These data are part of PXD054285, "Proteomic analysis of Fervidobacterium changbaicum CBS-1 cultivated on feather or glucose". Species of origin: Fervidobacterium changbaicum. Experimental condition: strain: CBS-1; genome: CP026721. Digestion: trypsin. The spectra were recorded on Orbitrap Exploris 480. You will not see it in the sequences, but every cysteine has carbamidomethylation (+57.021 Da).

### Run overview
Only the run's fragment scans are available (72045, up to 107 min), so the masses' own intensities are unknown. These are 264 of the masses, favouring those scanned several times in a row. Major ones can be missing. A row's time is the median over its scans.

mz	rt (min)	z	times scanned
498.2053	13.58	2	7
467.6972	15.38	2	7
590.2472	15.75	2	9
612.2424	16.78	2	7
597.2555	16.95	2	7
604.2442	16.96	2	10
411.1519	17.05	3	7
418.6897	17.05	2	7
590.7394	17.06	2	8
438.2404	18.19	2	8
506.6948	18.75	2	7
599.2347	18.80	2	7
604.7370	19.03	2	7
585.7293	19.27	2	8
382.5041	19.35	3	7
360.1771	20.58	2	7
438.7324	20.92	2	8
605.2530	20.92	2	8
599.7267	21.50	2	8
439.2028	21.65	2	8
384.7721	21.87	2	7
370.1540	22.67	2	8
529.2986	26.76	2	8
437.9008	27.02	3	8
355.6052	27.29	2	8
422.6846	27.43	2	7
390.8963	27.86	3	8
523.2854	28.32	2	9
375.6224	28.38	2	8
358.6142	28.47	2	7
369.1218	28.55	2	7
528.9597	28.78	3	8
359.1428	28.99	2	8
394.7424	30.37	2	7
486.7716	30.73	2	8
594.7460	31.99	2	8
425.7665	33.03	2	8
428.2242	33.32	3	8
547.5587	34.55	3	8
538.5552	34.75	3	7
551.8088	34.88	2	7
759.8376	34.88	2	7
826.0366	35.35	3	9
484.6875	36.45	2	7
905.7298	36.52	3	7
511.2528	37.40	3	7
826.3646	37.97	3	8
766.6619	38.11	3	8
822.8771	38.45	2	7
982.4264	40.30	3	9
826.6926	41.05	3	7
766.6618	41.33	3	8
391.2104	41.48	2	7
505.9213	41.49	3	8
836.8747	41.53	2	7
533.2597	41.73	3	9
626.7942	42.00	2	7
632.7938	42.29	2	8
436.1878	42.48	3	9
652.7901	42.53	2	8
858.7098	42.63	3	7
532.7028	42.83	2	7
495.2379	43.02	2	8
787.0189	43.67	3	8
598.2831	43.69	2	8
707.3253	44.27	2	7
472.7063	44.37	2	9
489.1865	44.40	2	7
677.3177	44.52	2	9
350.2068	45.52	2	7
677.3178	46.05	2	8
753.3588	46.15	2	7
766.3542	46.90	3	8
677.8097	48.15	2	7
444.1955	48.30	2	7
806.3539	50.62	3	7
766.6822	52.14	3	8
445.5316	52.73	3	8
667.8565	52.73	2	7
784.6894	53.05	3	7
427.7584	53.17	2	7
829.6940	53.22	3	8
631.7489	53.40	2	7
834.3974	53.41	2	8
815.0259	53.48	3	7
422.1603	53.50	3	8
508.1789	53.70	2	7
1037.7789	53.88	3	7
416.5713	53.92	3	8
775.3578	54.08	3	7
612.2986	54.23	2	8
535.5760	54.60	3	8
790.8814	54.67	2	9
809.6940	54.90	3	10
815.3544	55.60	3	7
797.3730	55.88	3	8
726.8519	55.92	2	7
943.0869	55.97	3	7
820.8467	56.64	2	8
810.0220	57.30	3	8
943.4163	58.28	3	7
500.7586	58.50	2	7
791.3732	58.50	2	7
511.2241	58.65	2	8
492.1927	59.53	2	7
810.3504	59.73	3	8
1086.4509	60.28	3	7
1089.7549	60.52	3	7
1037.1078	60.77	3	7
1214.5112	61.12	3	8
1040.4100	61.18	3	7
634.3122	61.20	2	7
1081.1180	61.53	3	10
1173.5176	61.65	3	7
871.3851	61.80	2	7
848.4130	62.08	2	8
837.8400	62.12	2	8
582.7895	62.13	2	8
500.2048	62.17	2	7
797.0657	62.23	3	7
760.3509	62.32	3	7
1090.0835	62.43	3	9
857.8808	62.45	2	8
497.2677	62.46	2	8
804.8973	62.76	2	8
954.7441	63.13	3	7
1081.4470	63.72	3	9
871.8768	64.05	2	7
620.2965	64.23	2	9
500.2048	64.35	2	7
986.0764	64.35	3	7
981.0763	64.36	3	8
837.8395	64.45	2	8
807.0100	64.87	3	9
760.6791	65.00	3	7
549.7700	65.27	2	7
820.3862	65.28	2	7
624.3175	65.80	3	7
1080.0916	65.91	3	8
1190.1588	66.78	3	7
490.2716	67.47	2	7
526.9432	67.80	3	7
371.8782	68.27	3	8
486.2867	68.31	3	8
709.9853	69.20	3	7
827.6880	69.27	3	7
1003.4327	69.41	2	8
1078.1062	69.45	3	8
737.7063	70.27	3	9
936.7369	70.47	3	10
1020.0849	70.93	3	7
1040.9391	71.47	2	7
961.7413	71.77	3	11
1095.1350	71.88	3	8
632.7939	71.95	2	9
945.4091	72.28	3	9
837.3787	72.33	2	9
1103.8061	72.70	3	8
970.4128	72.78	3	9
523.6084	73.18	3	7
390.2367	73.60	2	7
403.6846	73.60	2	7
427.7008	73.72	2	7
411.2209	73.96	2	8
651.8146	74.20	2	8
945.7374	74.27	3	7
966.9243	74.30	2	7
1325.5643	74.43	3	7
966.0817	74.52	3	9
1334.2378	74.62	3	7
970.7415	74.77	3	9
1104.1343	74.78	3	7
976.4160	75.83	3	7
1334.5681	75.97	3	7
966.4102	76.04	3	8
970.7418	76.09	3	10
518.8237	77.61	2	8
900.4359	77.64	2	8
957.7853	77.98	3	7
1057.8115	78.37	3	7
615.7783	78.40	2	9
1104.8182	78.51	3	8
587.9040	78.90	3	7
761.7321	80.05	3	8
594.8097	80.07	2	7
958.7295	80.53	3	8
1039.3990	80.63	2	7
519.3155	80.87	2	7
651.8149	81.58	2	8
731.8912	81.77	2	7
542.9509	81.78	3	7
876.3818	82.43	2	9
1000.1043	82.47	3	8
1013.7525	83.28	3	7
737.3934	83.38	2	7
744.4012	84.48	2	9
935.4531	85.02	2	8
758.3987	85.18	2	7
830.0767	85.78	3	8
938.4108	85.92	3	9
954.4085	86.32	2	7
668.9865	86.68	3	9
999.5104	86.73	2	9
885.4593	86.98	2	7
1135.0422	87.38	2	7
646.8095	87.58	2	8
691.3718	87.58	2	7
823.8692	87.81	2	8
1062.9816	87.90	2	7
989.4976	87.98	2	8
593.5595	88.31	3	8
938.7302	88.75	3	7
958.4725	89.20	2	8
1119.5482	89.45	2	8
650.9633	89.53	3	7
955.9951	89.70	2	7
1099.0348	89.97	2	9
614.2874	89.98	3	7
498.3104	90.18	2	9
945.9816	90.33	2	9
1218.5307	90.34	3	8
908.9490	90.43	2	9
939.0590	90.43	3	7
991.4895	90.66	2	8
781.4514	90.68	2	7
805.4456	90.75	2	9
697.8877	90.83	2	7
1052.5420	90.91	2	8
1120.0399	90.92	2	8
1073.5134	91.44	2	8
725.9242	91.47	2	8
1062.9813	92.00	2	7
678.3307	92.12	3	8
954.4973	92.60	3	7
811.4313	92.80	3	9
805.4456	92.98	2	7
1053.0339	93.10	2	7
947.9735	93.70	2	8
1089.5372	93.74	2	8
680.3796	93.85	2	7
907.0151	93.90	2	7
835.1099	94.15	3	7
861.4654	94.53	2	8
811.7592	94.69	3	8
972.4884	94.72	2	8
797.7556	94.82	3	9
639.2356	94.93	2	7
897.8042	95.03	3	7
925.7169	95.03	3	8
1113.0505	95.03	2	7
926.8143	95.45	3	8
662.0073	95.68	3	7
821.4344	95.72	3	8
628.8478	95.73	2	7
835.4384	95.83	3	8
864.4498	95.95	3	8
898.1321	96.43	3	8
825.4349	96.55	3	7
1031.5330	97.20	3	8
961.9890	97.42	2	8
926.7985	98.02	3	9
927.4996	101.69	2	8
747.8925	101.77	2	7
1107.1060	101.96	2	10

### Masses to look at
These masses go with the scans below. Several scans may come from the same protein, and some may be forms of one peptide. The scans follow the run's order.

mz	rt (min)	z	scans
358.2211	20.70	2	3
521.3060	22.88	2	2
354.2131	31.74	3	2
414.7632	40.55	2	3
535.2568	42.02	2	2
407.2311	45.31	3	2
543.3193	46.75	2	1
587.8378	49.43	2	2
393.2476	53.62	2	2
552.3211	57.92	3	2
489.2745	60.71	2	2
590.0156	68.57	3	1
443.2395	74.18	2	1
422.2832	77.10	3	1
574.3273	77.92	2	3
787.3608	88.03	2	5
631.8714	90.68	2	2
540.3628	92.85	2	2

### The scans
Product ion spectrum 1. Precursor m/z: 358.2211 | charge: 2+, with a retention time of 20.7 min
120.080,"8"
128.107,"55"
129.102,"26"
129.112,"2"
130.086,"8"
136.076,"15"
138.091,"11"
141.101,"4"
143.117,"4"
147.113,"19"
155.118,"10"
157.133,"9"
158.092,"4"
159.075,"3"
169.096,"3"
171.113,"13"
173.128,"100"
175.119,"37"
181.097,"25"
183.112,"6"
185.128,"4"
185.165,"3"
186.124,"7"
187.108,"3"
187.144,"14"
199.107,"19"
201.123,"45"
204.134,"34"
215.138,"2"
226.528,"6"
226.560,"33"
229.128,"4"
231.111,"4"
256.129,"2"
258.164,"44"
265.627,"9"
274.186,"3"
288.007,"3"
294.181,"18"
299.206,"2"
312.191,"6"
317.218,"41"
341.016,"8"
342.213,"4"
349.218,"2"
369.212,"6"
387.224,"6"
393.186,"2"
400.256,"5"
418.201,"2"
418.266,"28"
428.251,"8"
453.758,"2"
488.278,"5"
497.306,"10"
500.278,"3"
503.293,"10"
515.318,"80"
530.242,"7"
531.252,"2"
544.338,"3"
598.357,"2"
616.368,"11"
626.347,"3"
Peak identities: y1 = 147.113 | y2 = 204.134 | y3 = 317.218 | y4 = 418.266 | y5 = 515.318 | y5++ = 258.164 | y6 = 616.368 | b2 = 201.123 | y1-H2O = 129.102 | y1-NH3 = 130.086 | y2-H2O = 186.124 | y2-NH3 = 187.108 | y3-H2O = 299.206 | y4-H2O = 400.256 | y5-H2O = 497.306 | y6-H2O = 598.357 | b2-H2O = 183.112 | a2 = 173.128 | precursor-H2O++ = 349.218 | int(LG-CO) = 143.117 | int(LG) = 171.113 | int(TP-H2O) = 181.097 | int(TL-CO) = 187.144 | int(TP) = 199.107 | int(TL) = 215.138 | int(PTL-H2O) = 294.181 | int(PTL) = 312.191 | int(PTLG) = 369.212
Leading candidate: VTPTLGK, 0.99
Protein: Protein translocase subunit SecD (secD, A0ABX5QSF9)

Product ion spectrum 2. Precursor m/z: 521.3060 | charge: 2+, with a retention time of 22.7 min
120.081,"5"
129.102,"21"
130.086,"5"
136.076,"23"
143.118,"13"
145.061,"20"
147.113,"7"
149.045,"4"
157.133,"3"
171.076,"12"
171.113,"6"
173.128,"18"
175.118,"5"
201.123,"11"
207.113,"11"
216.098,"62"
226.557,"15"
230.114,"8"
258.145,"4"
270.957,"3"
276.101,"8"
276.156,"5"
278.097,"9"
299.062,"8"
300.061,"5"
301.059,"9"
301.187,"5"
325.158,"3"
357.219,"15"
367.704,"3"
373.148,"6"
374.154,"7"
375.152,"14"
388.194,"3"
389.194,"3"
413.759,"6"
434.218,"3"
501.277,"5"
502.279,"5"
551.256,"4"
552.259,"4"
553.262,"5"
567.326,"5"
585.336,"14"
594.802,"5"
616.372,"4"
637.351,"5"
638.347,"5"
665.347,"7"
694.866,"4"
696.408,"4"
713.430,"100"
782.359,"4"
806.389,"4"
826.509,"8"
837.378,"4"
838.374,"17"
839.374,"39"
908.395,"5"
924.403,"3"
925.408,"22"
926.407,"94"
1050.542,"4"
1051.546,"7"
Peak identities: y1 = 147.113 | y2 = 276.156 | y5 = 616.372 | y6 = 713.430 | y6++ = 357.219 | y7 = 826.509 | y7++ = 413.759 | b2 = 145.061 | b3 = 216.098 | y1-H2O = 129.102 | y1-NH3 = 130.086 | y2-H2O = 258.145 | y6-NH3 = 696.408 | int(PARLE) = 567.326
Leading candidate: SGALPARLEK, 0.99
Protein: Protein translocase subunit SecD (secD, A0ABX5QSF9)

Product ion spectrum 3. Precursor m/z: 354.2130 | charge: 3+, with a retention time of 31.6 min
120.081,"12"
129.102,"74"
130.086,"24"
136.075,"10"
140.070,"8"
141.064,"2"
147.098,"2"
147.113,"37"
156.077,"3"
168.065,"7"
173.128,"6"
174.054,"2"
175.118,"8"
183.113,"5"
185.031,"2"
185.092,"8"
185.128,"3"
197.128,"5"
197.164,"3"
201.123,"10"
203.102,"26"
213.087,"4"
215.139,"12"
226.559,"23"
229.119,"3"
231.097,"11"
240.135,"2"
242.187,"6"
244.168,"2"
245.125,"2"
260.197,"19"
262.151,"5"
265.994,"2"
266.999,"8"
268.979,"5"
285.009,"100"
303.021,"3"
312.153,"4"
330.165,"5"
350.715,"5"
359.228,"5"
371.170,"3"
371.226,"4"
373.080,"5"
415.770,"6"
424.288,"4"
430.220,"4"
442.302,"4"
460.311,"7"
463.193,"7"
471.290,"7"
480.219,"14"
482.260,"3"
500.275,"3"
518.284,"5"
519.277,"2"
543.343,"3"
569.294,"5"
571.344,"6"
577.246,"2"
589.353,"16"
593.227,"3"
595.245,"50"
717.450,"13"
Peak identities: y1 = 147.113 | y4 = 460.311 | y5 = 589.353 | y6 = 717.450 | y6++ = 359.228 | y7++ = 415.770 | b2 = 231.097 | y1-H2O = 129.102 | y1-NH3 = 130.086 | y4-H2O = 442.302 | y5-H2O = 571.344 | y6-NH3++ = 350.715 | y8-H2O++ = 471.290 | b2-H2O = 213.087 | a2 = 203.102 | int(EIK) = 371.226
Leading candidate: TEIKELISK, 0.65 / TEIKELSIK, 0.30
The peaks leave doubt about the order of one residue pair.

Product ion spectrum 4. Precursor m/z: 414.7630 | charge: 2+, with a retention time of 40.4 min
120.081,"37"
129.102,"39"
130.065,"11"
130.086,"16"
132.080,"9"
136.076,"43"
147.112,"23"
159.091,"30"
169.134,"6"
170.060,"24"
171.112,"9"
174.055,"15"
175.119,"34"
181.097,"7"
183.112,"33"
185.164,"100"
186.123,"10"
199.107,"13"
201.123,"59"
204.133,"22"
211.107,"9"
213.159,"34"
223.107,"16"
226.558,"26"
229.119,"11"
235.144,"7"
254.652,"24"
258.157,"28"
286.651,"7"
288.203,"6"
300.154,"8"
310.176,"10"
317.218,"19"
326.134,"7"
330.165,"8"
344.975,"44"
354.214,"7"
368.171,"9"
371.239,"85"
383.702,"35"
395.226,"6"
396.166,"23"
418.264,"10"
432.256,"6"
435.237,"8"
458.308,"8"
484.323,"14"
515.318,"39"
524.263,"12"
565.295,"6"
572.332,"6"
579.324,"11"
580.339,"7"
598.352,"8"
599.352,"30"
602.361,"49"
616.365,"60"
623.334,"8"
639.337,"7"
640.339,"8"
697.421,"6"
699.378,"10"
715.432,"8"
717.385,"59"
Compared with scan 1, this peptide measures about 113.08 Da heavier. Shared peaks include that scan's y1, y2, y3, y4, y5 and y6.
Peak identities: y1 = 147.112 | y2 = 204.133 | y3 = 317.218 | y4 = 418.264 | y5 = 515.318 | y6 = 616.365 | y7 = 715.432 | b2 = 213.159 | y1-H2O = 129.102 | y1-NH3 = 130.086 | y2-H2O = 186.123 | y4-NH3++ = 201.123 | y6-H2O = 598.352 | y7-H2O = 697.421 | a2 = 185.164 | int(TPT) = 300.154
Leading candidate: LVTPTLGK, 0.99
Protein: Protein translocase subunit SecD (secD, A0ABX5QSF9)

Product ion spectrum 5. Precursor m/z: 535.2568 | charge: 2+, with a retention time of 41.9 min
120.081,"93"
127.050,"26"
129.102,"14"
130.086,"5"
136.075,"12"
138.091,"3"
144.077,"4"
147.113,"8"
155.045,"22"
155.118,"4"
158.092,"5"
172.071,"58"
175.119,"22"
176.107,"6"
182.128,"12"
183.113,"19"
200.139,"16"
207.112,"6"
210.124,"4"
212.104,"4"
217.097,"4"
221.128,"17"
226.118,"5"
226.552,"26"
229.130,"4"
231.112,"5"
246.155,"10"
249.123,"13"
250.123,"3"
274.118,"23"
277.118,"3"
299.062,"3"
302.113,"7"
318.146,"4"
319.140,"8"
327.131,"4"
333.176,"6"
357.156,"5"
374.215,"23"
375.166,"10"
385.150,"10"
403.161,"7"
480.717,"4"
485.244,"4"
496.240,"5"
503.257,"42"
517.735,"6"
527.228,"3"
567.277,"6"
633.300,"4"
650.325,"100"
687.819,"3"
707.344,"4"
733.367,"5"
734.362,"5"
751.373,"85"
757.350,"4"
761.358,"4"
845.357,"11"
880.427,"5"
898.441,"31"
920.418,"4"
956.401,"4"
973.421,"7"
Peak identities: y1 = 175.119 | y2 = 246.155 | y3 = 374.215 | y4 = 503.257 | y5 = 650.325 | y6 = 751.373 | y7 = 898.441 | b2 = 172.071 | b3 = 319.140 | y1-NH3 = 158.092 | y2-NH3 = 229.130 | y4-H2O = 485.244 | y5-NH3 = 633.300 | y6-H2O = 733.367 | y7-H2O = 880.427 | b2-NH3 = 155.045 | b3-NH3 = 302.113 | b4-NH3 = 403.161 | a2 = 144.077 | int(FT-CO) = 221.128 | int(FT-H2O) = 231.112 | int(FT) = 249.123 | int(FE) = 277.118 | immonium F = 120.081
Leading candidate: GNFTFEQAR, 0.99
Protein: Protein translocase subunit SecD (secD, A0ABX5QSF9)

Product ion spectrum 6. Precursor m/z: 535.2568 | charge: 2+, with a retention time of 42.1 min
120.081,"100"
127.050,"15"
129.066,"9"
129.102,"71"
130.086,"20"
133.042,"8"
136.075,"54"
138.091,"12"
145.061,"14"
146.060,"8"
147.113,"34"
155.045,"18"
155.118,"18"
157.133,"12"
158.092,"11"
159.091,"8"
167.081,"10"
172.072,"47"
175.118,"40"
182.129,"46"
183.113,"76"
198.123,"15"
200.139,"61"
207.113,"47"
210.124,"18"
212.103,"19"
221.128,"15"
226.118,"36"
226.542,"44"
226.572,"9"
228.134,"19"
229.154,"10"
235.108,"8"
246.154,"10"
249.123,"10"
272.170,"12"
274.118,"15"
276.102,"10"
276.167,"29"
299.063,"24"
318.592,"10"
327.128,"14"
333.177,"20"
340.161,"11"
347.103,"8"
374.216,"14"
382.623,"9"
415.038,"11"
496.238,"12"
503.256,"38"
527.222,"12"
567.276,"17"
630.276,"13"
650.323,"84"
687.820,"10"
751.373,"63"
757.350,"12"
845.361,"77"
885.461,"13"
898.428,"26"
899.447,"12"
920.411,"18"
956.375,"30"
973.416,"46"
The same precursor as scan 5 and at about the same time. Shared peaks include scan 5's b2, y1, y2, y3, y4, y5, y6 and y7.
Peak identities: y1 = 175.118 | y2 = 246.154 | y3 = 374.216 | y4 = 503.256 | y5 = 650.323 | y6 = 751.373 | y7 = 898.428 | b2 = 172.072 | y1-NH3 = 158.092 | b2-NH3 = 155.045 | immonium F = 120.081
Leading candidate: GNFTFEQAR, 0.99
Protein: Protein translocase subunit SecD (secD, A0ABX5QSF9)

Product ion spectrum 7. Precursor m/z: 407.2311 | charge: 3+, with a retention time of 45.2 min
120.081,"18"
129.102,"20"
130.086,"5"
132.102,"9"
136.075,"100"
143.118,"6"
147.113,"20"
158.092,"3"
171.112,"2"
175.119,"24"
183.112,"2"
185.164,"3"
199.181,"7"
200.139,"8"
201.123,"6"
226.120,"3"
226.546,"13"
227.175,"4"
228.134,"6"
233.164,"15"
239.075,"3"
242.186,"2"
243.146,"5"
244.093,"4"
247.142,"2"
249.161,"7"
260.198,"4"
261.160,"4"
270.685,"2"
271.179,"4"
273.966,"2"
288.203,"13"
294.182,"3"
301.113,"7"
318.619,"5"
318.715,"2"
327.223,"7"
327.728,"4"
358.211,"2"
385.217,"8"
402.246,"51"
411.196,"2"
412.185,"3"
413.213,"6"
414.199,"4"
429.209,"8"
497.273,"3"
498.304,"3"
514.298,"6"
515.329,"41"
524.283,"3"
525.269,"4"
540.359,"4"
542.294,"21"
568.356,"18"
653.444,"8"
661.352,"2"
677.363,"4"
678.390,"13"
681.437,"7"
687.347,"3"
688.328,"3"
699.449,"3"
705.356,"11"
Peak identities: nothing assigned
Leading candidate: not identified

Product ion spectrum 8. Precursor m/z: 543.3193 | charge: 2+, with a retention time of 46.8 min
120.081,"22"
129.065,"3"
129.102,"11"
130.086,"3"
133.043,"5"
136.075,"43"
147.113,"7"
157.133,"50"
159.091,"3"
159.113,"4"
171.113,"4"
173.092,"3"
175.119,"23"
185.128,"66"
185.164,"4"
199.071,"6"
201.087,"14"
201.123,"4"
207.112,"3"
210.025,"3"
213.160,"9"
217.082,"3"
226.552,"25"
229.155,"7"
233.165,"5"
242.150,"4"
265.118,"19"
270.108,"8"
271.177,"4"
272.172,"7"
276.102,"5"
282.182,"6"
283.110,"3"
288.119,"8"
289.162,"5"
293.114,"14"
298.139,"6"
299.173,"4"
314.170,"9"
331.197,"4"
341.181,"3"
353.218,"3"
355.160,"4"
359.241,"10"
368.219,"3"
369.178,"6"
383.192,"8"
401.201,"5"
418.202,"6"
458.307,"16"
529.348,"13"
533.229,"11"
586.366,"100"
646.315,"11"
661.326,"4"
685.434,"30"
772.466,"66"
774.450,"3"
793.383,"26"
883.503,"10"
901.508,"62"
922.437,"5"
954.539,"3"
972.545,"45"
Peak identities: y1 = 175.119 | y3 = 359.241 | y4 = 458.307 | y5 = 529.348 | y6 = 586.366 | y7 = 685.434 | y8 = 772.466 | y9 = 901.508 | y10 = 972.545 | b2 = 185.128 | b3 = 314.170 | b4 = 401.201 | y2-NH3 = 271.177 | y9-H2O = 883.503 | y10-H2O = 954.539 | b4-H2O = 383.192 | a2 = 157.133 | int(GA) = 129.065 | int(AV) = 171.113 | int(AE-CO) = 173.092 | int(ES-H2O) = 199.071 | int(AE) = 201.087 | int(ES) = 217.082 | int(AVA) = 242.150 | int(AES-H2O) = 270.108 | int(AES) = 288.119 | int(GAVA) = 299.173
Leading candidate: IAESVGAVAIR, 0.99
Protein: N-acylglucosamine-6-phosphate 2-epimerase (CBS1_02545, A0ABX5QQJ7)
Further peaks fit a co-eluting peptide: YEFIDENR, 2+, precursor 543.25. Ions: y2 = 289.162 | b2 = 293.114 | y3 = 418.202 | y4 = 533.229 | y5 = 646.315 | y6 = 793.383

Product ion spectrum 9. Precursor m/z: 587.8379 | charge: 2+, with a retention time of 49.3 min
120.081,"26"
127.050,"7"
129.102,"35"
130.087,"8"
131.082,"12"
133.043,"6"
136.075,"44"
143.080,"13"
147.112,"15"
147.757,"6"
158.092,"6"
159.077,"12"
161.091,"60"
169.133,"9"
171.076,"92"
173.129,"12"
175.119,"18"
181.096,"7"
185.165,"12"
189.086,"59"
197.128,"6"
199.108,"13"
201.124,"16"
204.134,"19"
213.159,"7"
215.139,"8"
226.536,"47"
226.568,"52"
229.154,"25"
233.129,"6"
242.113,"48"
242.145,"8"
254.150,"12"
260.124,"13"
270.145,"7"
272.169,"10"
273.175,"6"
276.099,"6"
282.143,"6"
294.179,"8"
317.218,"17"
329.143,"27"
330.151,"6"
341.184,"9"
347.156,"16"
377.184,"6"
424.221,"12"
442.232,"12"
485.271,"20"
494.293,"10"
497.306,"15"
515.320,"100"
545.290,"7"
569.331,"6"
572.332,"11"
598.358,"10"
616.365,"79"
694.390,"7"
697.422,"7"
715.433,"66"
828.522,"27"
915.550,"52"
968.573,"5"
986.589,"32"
Relative to scan 4, this peptide measures about 346.15 Da heavier. Shared peaks include that scan's y1, y2, y3, y5, y6 and y7.
Peak identities: y1 = 147.112 | y2 = 204.134 | y3 = 317.218 | y5 = 515.320 | y6 = 616.365 | y7 = 715.433 | y8 = 828.522 | y9 = 915.550 | y10 = 986.589 | b2 = 189.086 | b3 = 260.124 | b4 = 347.156 | y1-H2O = 129.102 | y1-NH3 = 130.087 | y5-H2O = 497.306 | y6-H2O = 598.358 | y7-H2O = 697.422 | y10-H2O = 968.573 | b2-H2O = 171.076 | b3-H2O = 242.113 | b4-H2O = 329.143 | b5-H2O = 442.232 | a2 = 161.091 | int(SA-CO) = 131.082 | int(SA) = 159.077 | int(SL-CO) = 173.129 | int(TP-H2O) = 181.096 | int(LV-CO) = 185.165 | int(TL-H2O) = 197.128 | int(TP) = 199.108 | int(SL) = 201.124 | int(LV) = 213.159 | int(TL) = 215.139
Leading candidate: TSASLVTPTLGK, 0.99
Protein: Protein translocase subunit SecD (secD, A0ABX5QSF9)

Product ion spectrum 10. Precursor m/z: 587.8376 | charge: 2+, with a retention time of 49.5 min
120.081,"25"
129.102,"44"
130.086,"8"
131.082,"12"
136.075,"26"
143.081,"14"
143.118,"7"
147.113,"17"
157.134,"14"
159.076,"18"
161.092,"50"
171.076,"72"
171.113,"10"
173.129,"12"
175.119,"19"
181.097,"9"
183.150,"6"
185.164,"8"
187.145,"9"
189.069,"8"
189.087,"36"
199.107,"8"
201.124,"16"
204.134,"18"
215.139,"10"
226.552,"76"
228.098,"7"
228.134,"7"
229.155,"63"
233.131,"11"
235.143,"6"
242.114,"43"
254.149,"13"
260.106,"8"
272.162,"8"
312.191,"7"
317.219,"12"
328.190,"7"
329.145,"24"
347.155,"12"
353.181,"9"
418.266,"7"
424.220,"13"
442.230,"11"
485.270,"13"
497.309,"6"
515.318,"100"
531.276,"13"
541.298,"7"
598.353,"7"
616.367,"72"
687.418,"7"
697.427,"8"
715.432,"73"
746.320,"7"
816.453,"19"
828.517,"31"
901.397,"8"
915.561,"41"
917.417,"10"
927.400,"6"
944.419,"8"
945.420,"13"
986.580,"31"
Same precursor as scan 9 and at about the same time. Shared peaks include scan 9's y1, y2, y3, y5, y6, y7, y8 and y10.
Peak identities: y1 = 147.113 | y2 = 204.134 | y3 = 317.219 | y4 = 418.266 | y5 = 515.318 | y6 = 616.367 | y7 = 715.432 | y8 = 828.517 | y10 = 986.580 | b2 = 189.087 | b4 = 347.155 | y1-H2O = 129.102 | y1-NH3 = 130.086 | y5-H2O = 497.309 | y6-H2O = 598.353 | y7-H2O = 697.427 | b2-H2O = 171.076 | b3-H2O = 242.114 | b4-H2O = 329.145 | b5-H2O = 442.230 | b6-H2O = 541.298 | a2 = 161.092 | int(SA-CO) = 131.082 | int(LG-CO) = 143.118 | int(SA) = 159.076 | int(LG) = 171.113 | int(SL-CO) = 173.129 | int(TP-H2O) = 181.097 | int(TL-CO) = 187.145 | int(TP) = 199.107 | int(SL) = 201.124 | int(TL) = 215.139 | int(ASL-H2O) = 254.149 | int(ASL) = 272.162 | int(PTL) = 312.191
Leading candidate: TSASLVTPTLGK, 0.99
Protein: Protein translocase subunit SecD (secD, A0ABX5QSF9)

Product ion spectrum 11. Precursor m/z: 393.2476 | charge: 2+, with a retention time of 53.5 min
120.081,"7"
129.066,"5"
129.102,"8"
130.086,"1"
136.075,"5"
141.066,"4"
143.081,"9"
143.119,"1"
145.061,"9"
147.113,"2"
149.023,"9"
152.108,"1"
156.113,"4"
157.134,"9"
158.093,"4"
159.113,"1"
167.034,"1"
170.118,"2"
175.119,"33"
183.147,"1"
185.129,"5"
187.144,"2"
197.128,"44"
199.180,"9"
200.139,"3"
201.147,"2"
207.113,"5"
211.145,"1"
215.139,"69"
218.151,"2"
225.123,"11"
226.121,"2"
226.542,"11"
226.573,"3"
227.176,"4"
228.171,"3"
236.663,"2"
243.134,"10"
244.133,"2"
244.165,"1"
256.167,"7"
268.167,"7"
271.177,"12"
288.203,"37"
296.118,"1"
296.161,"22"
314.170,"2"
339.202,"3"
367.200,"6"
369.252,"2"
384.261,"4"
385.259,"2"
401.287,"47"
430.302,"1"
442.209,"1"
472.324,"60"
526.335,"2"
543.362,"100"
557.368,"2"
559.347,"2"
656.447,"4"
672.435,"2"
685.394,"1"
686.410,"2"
Peak identities: y1 = 175.119 | y2 = 288.203 | y3 = 401.287 | y4 = 472.324 | y4++ = 236.663 | y5 = 543.362 | y6 = 656.447 | b2 = 243.134 | b3 = 314.170 | y1-NH3 = 158.093 | y2-NH3 = 271.177 | y3-NH3 = 384.261 | y5-NH3 = 526.335 | b2-H2O = 225.123 | b3-H2O = 296.161 | b4-H2O = 367.200 | a2 = 215.139 | int(AA) = 143.081 | int(LA-CO) = 157.134 | int(LA) = 185.129 | int(IL-CO) = 199.180 | int(IL) = 227.176 | int(LAA) = 256.167 | int(LAAI) = 369.252
Leading candidate: ELAAILR, 0.99
Protein: Protein translocase subunit SecD (secD, A0ABX5QSF9)

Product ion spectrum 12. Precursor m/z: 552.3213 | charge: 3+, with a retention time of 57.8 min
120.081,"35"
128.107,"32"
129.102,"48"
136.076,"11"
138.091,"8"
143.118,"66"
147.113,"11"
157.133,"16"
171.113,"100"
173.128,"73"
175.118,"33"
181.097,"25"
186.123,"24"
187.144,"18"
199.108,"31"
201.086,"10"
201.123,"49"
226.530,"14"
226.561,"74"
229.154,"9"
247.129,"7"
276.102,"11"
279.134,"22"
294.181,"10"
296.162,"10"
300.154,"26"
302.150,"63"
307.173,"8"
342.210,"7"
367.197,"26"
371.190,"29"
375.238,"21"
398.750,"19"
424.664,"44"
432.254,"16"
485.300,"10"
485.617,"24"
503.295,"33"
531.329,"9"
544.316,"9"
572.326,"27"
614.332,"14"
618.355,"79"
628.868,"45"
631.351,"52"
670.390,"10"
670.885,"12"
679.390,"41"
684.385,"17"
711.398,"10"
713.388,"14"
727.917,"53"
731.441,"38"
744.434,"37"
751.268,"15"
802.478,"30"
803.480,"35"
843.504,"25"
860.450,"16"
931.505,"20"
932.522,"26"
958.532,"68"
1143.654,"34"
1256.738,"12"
Compared with scan 1, the neutral mass is about 939.51 Da heavier. The peaks in common include scan 1's b2. Shifted by that mass, divided by the ion's charge: scan 1's y2 to 1143.654 (y10 here), y3 to 1256.738 (y11 here), y5++ to 727.917 (y13++ here).
Peak identities: y1 = 175.118 | y3 = 375.238 | y4 = 503.295 | y5 = 631.351 | y6 = 744.434 | y7 = 843.504 | y8 = 958.532 | y10 = 1143.654 | y10++ = 572.326 | y11 = 1256.738 | y11++ = 628.868 | y12++ = 679.390 | y13++ = 727.917 | y13+++ = 485.617 | b2 = 201.123 | b13++ = 684.385 | y5-NH3 = 614.332 | y5-H2O++ = 307.173 | y12-H2O++ = 670.390 | y12-NH3++ = 670.885 | a2 = 173.128 | int(TPT) = 300.154
Leading candidate: VTPTLGKDVLQQSLR, 0.99
Protein: Protein translocase subunit SecD (secD, A0ABX5QSF9)

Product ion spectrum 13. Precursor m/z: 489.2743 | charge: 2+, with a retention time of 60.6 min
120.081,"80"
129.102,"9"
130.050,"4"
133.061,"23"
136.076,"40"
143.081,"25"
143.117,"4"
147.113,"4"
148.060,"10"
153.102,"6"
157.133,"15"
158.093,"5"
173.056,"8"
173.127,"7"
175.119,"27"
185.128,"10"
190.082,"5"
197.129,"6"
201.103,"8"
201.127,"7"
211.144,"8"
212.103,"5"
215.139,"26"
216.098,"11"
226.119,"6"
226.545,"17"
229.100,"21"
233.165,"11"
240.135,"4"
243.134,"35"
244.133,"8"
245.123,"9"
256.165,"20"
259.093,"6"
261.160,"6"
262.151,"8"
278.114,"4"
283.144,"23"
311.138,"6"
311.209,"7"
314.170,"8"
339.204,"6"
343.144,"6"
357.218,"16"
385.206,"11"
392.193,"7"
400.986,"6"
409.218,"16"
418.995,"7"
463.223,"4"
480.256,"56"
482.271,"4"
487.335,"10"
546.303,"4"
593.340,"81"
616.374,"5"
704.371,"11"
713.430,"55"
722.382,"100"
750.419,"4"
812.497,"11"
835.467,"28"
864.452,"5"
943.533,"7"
Peak identities: y1 = 175.119 | y2 = 262.151 | y3 = 409.218 | y4 = 480.256 | y5 = 593.340 | y6 = 722.382 | y7 = 835.467 | b2 = 143.081 | b3 = 256.165 | b4 = 385.206 | y1-NH3 = 158.093 | y2-NH3 = 245.123 | y3-NH3 = 392.193 | y6-H2O = 704.371 | int(AI-CO) = 157.133 | int(AI) = 185.128 | int(IE-CO) = 215.139 | int(IE) = 243.134 | int(AIE) = 314.170 | immonium F = 120.081
Leading candidate: AAIEIAFSR, 0.99
Protein: Protein translocase subunit SecD (secD, A0ABX5QSF9)

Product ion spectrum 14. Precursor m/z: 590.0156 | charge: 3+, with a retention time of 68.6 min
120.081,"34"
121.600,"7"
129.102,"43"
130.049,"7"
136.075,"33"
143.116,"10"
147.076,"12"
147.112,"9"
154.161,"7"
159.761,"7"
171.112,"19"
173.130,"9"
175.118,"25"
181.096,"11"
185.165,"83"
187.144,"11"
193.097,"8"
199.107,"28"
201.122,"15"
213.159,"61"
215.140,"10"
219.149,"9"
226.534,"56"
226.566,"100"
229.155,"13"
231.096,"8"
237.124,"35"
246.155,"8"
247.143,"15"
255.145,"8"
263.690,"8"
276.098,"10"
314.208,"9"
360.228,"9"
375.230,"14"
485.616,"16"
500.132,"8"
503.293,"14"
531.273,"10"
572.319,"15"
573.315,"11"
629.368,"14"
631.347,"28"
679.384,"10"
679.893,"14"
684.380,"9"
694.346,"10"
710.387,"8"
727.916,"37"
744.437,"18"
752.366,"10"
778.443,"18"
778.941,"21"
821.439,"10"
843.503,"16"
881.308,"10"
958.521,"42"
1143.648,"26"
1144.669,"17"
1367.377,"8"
Compared with scan 12, this peptide measures about 113.08 Da heavier. The peaks in common include that scan's y6, y7, y8, y10, y10++, y12++, y13++ and y13+++. Moved by the same mass: scan 12's b2 to 314.208 (b3 here).
Peak identities: y1 = 175.118 | y3 = 375.230 | y4 = 503.293 | y5 = 631.347 | y6 = 744.437 | y7 = 843.503 | y8 = 958.521 | y10 = 1143.648 | y10++ = 572.319 | y12++ = 679.384 | y13++ = 727.916 | y13+++ = 485.616 | y14++ = 778.443 | b2 = 213.159 | b3 = 314.208 | a2 = 185.165 | y14++ M+1 = 778.941
Leading candidate: LVTPTLGKDVLQQSLR, 0.99
Protein: Protein translocase subunit SecD (secD, A0ABX5QSF9)

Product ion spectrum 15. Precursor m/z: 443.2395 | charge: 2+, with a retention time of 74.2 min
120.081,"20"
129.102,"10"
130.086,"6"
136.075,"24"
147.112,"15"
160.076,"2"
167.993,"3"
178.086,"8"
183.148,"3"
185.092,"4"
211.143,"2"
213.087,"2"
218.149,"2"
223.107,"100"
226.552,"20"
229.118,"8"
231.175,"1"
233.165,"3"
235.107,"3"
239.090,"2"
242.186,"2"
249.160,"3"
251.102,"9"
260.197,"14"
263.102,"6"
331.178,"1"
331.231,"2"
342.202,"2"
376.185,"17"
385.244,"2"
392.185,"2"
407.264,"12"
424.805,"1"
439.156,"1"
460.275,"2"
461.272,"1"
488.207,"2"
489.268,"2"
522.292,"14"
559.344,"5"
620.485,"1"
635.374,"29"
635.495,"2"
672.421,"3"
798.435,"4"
Peak identities: y1 = 147.112 | y2 = 260.197 | y3 = 407.264 | y4 = 522.292 | y5 = 635.374 | y6 = 798.435 | b2 = 251.102 | y1-H2O = 129.102 | y1-NH3 = 130.086 | y2-H2O = 242.186 | a2 = 223.107 | int(ID) = 229.118 | int(DF-CO) = 235.107 | int(DF) = 263.102 | int(IDF) = 376.185 | int(IDFL) = 489.268 | immonium F = 120.081 | immonium Y = 136.075
Leading candidate: SYIDFLK, 0.99
Protein: Transcriptional repressor (CBS1_01315, A0ABX5QQ24)

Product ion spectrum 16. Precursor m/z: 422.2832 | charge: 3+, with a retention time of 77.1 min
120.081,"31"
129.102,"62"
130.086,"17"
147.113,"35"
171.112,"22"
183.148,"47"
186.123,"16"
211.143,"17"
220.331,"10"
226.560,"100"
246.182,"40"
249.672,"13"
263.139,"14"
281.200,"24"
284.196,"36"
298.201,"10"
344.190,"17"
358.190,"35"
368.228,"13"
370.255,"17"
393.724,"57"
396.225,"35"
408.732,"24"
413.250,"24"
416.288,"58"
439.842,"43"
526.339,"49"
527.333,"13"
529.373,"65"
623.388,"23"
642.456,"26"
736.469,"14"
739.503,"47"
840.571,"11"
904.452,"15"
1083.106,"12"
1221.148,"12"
Peak identities: y1 = 147.113 | y2 = 246.182 | y4 = 416.288 | y5 = 529.373 | y6 = 642.456 | y7 = 739.503 | y7++ = 370.255 | b2 = 186.123 | b4 = 413.250 | b5 = 526.339 | b6 = 623.388 | b7 = 736.469 | y1-H2O = 129.102 | y1-NH3 = 130.086 | b3-H2O = 281.200 | b4-NH3 = 396.225 | int(IG) = 171.112 | int(IP-CO) = 183.148 | int(IP) = 211.143 | int(IIG) = 284.196
Leading candidate: GKINIPIIGLVK, 0.99
Protein: N-acylglucosamine-6-phosphate 2-epimerase (CBS1_02545, A0ABX5QQJ7)

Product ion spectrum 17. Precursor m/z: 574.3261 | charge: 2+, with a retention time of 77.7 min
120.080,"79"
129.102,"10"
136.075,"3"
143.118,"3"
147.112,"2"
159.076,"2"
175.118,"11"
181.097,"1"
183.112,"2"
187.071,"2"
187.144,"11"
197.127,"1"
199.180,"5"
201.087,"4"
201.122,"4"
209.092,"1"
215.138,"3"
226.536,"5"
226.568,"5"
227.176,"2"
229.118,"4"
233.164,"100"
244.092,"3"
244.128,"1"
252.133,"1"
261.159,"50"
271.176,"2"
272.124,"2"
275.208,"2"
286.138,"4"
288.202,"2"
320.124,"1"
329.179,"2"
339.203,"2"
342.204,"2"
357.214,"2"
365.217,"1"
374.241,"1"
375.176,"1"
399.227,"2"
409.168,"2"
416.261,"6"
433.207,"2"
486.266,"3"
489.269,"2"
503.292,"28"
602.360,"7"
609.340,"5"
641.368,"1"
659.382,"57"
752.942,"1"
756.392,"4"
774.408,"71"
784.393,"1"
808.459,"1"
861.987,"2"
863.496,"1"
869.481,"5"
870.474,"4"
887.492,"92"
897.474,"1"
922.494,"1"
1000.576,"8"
Peak identities: y1 = 175.118 | y2 = 288.202 | y4 = 416.261 | y5 = 503.292 | y6 = 602.360 | y7 = 659.382 | y8 = 774.408 | y9 = 887.492 | y10 = 1000.576 | b2 = 261.159 | b3 = 374.241 | b4 = 489.269 | y2-NH3 = 271.176 | y5-NH3 = 486.266 | y7-H2O = 641.368 | y8-H2O = 756.392 | y9-H2O = 869.481 | y9-NH3 = 870.474 | a2 = 233.164 | int(LL-CO) = 199.180 | int(LD-CO) = 201.122 | int(LL) = 227.176 | int(LD) = 229.118 | int(GVS) = 244.128 | int(DGV) = 272.124 | int(LDG) = 286.138 | int(SGAI) = 329.179 | int(LLD) = 342.204 | immonium F = 120.080
Leading candidate: FLLDGVSGAIR, 0.99
Protein: Protein translocase subunit SecD (secD, A0ABX5QSF9)

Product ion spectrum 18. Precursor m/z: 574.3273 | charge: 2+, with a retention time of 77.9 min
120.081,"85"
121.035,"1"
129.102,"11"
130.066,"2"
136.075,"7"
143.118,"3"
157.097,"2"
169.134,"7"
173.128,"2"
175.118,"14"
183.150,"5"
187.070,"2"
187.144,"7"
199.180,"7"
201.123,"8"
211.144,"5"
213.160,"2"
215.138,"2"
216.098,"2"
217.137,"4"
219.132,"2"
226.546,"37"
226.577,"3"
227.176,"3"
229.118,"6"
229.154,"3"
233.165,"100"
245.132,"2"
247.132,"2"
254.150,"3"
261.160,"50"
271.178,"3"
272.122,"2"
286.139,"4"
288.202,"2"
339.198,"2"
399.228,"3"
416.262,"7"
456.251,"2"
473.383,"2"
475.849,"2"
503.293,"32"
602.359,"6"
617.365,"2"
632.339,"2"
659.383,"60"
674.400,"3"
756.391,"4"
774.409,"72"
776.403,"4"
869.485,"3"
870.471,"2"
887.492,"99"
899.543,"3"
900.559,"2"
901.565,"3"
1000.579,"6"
Same precursor as scan 17 and at about the same time. Recurring here: that scan's y2, y4, y5, y6, y7, y8, y9 and y10.
Peak identities: y1 = 175.118 | y2 = 288.202 | y4 = 416.262 | y5 = 503.293 | y6 = 602.359 | y7 = 659.383 | y8 = 774.409 | y9 = 887.492 | y10 = 1000.579 | b2 = 261.160 | y2-NH3 = 271.178 | y8-H2O = 756.391 | y9-H2O = 869.485 | y9-NH3 = 870.471 | a2 = 233.165 | int(GV-CO) = 129.102 | int(GV) = 157.097 | int(LL-CO) = 199.180 | int(LD-CO) = 201.123 | int(SGA) = 216.098 | int(LL) = 227.176 | int(LD) = 229.118 | int(DGV) = 272.122 | int(LDG) = 286.139 | immonium F = 120.081
Leading candidate: FLLDGVSGAIR, 0.99
Protein: Protein translocase subunit SecD (secD, A0ABX5QSF9)

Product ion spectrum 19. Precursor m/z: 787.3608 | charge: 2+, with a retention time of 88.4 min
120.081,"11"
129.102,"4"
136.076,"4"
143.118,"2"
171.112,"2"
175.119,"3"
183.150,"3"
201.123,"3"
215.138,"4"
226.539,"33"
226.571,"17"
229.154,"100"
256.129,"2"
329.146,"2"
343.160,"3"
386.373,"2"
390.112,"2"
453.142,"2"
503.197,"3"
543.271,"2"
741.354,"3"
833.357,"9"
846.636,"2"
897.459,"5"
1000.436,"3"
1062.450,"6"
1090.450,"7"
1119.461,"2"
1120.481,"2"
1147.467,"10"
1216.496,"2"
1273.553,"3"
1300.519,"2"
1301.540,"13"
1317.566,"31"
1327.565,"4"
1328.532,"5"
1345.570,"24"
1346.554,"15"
Peak identities: nothing assigned
Leading candidate: not identified

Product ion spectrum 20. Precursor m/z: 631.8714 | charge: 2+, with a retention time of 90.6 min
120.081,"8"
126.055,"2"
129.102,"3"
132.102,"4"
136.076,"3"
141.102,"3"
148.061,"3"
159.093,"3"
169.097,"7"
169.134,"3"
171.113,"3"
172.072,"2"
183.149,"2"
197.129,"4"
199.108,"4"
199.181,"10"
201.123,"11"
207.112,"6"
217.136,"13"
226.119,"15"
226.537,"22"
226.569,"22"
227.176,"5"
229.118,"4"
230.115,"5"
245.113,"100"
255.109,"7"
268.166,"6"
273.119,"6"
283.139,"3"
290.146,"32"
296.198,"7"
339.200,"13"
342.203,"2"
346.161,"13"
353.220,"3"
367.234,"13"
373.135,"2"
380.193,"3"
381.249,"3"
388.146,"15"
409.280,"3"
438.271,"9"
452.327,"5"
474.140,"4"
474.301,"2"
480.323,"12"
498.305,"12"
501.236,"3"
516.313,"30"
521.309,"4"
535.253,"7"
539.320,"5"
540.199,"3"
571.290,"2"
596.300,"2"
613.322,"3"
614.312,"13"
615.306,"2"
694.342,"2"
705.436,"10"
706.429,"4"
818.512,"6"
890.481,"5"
Peak identities: nothing assigned
Leading candidate: no reliable match

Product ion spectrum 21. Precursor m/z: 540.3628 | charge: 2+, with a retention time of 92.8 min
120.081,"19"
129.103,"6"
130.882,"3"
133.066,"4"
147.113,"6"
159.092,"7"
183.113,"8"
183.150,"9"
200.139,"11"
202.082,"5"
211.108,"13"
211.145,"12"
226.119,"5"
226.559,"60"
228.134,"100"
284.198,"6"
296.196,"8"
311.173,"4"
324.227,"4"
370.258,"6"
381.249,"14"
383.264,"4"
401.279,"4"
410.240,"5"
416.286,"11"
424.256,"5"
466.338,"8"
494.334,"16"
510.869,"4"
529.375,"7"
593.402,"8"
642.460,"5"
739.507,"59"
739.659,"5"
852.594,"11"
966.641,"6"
Compared with scan 16, this peptide measures about 185.12 Da lighter. Shared peaks include scan 16's y1, y4, y5, y6, y7 and y7++. Shifted by that mass: that scan's b4 to 228.134 (b2 here).
Peak identities: y1 = 147.113 | y4 = 416.286 | y5 = 529.375 | y6 = 642.460 | y7 = 739.507 | y7++ = 370.258 | y8 = 852.594 | y9 = 966.641 | b2 = 228.134 | y1-H2O = 129.103 | b2-NH3 = 211.108 | a2 = 200.139 | int(IP-CO) = 183.150 | int(IP) = 211.145 | int(IIG) = 284.198 | int(IPI) = 324.227 | int(PIIG) = 381.249 | int(IGLV) = 383.264 | int(PIIGL) = 494.334 | int(PIIGLV) = 593.402
Leading candidate: INIPIIGLVK, 0.99
Protein: N-acylglucosamine-6-phosphate 2-epimerase (CBS1_02545, A0ABX5QQJ7)

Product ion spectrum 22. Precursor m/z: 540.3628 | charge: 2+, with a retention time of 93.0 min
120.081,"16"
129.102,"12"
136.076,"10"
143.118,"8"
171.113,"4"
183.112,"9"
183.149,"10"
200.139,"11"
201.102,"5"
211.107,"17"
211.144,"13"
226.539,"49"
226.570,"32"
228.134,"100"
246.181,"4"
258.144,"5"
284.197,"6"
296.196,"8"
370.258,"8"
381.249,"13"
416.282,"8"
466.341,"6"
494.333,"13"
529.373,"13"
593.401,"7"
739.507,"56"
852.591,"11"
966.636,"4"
The same precursor as scan 21 and at about the same time. The peaks in common include scan 21's b2, y4, y5, y7, y7++, y8 and y9.
Peak identities: y2 = 246.181 | y4 = 416.282 | y5 = 529.373 | y7 = 739.507 | y7++ = 370.258 | y8 = 852.591 | y9 = 966.636 | b2 = 228.134 | y1-H2O = 129.102 | b2-NH3 = 211.107 | a2 = 200.139 | int(IG-CO) = 143.118 | int(IG) = 171.113 | int(IP-CO) = 183.149 | int(IP) = 211.144 | int(IIG) = 284.197 | int(PIIG) = 381.249 | int(PIIGL) = 494.333 | int(PIIGLV) = 593.401
Leading candidate: INIPIIGLVK, 0.98
Protein: N-acylglucosamine-6-phosphate 2-epimerase (CBS1_02545, A0ABX5QQJ7)

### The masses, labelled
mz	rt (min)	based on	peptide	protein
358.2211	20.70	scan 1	VTPTLGK	secD
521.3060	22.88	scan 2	SGALPARLEK	secD
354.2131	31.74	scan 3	TEIKELISK (uncertain)	-
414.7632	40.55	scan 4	LVTPTLGK	secD
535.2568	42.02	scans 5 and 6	GNFTFEQAR	secD
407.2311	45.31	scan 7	unknown	-
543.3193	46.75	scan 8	IAESVGAVAIR	N-acylglucosamine-6-phosphate 2-epimerase (A0ABX5QQJ7)
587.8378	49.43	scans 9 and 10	TSASLVTPTLGK	secD
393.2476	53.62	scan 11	ELAAILR	secD
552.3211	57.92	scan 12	VTPTLGKDVLQQSLR	secD
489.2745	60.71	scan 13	AAIEIAFSR	secD
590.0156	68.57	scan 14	LVTPTLGKDVLQQSLR	secD
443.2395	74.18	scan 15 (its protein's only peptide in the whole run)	SYIDFLK	Transcriptional repressor (A0ABX5QQ24) (rests on one peptide)
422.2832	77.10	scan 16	GKINIPIIGLVK	N-acylglucosamine-6-phosphate 2-epimerase (A0ABX5QQJ7)
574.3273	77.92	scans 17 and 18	FLLDGVSGAIR	secD
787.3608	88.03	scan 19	unknown	-
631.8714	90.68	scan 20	unknown	-
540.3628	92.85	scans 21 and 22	INIPIIGLVK	N-acylglucosamine-6-phosphate 2-epimerase (A0ABX5QQJ7)

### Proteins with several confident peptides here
- Scans 1, 2, 4, 5, 6, 9, 10, 11, 12, 13, 14, 17 and 18: 10 peptides of Protein translocase subunit SecD (secD, A0ABX5QSF9). These scans cover residues 268-313, 397-405 and 456-466 of its 474 residues.
- Scans 8, 16, 21 and 22: 3 peptides of N-acylglucosamine-6-phosphate 2-epimerase (CBS1_02545, A0ABX5QQJ7). These scans cover residues 55-65 and 77-88 of its 251 residues.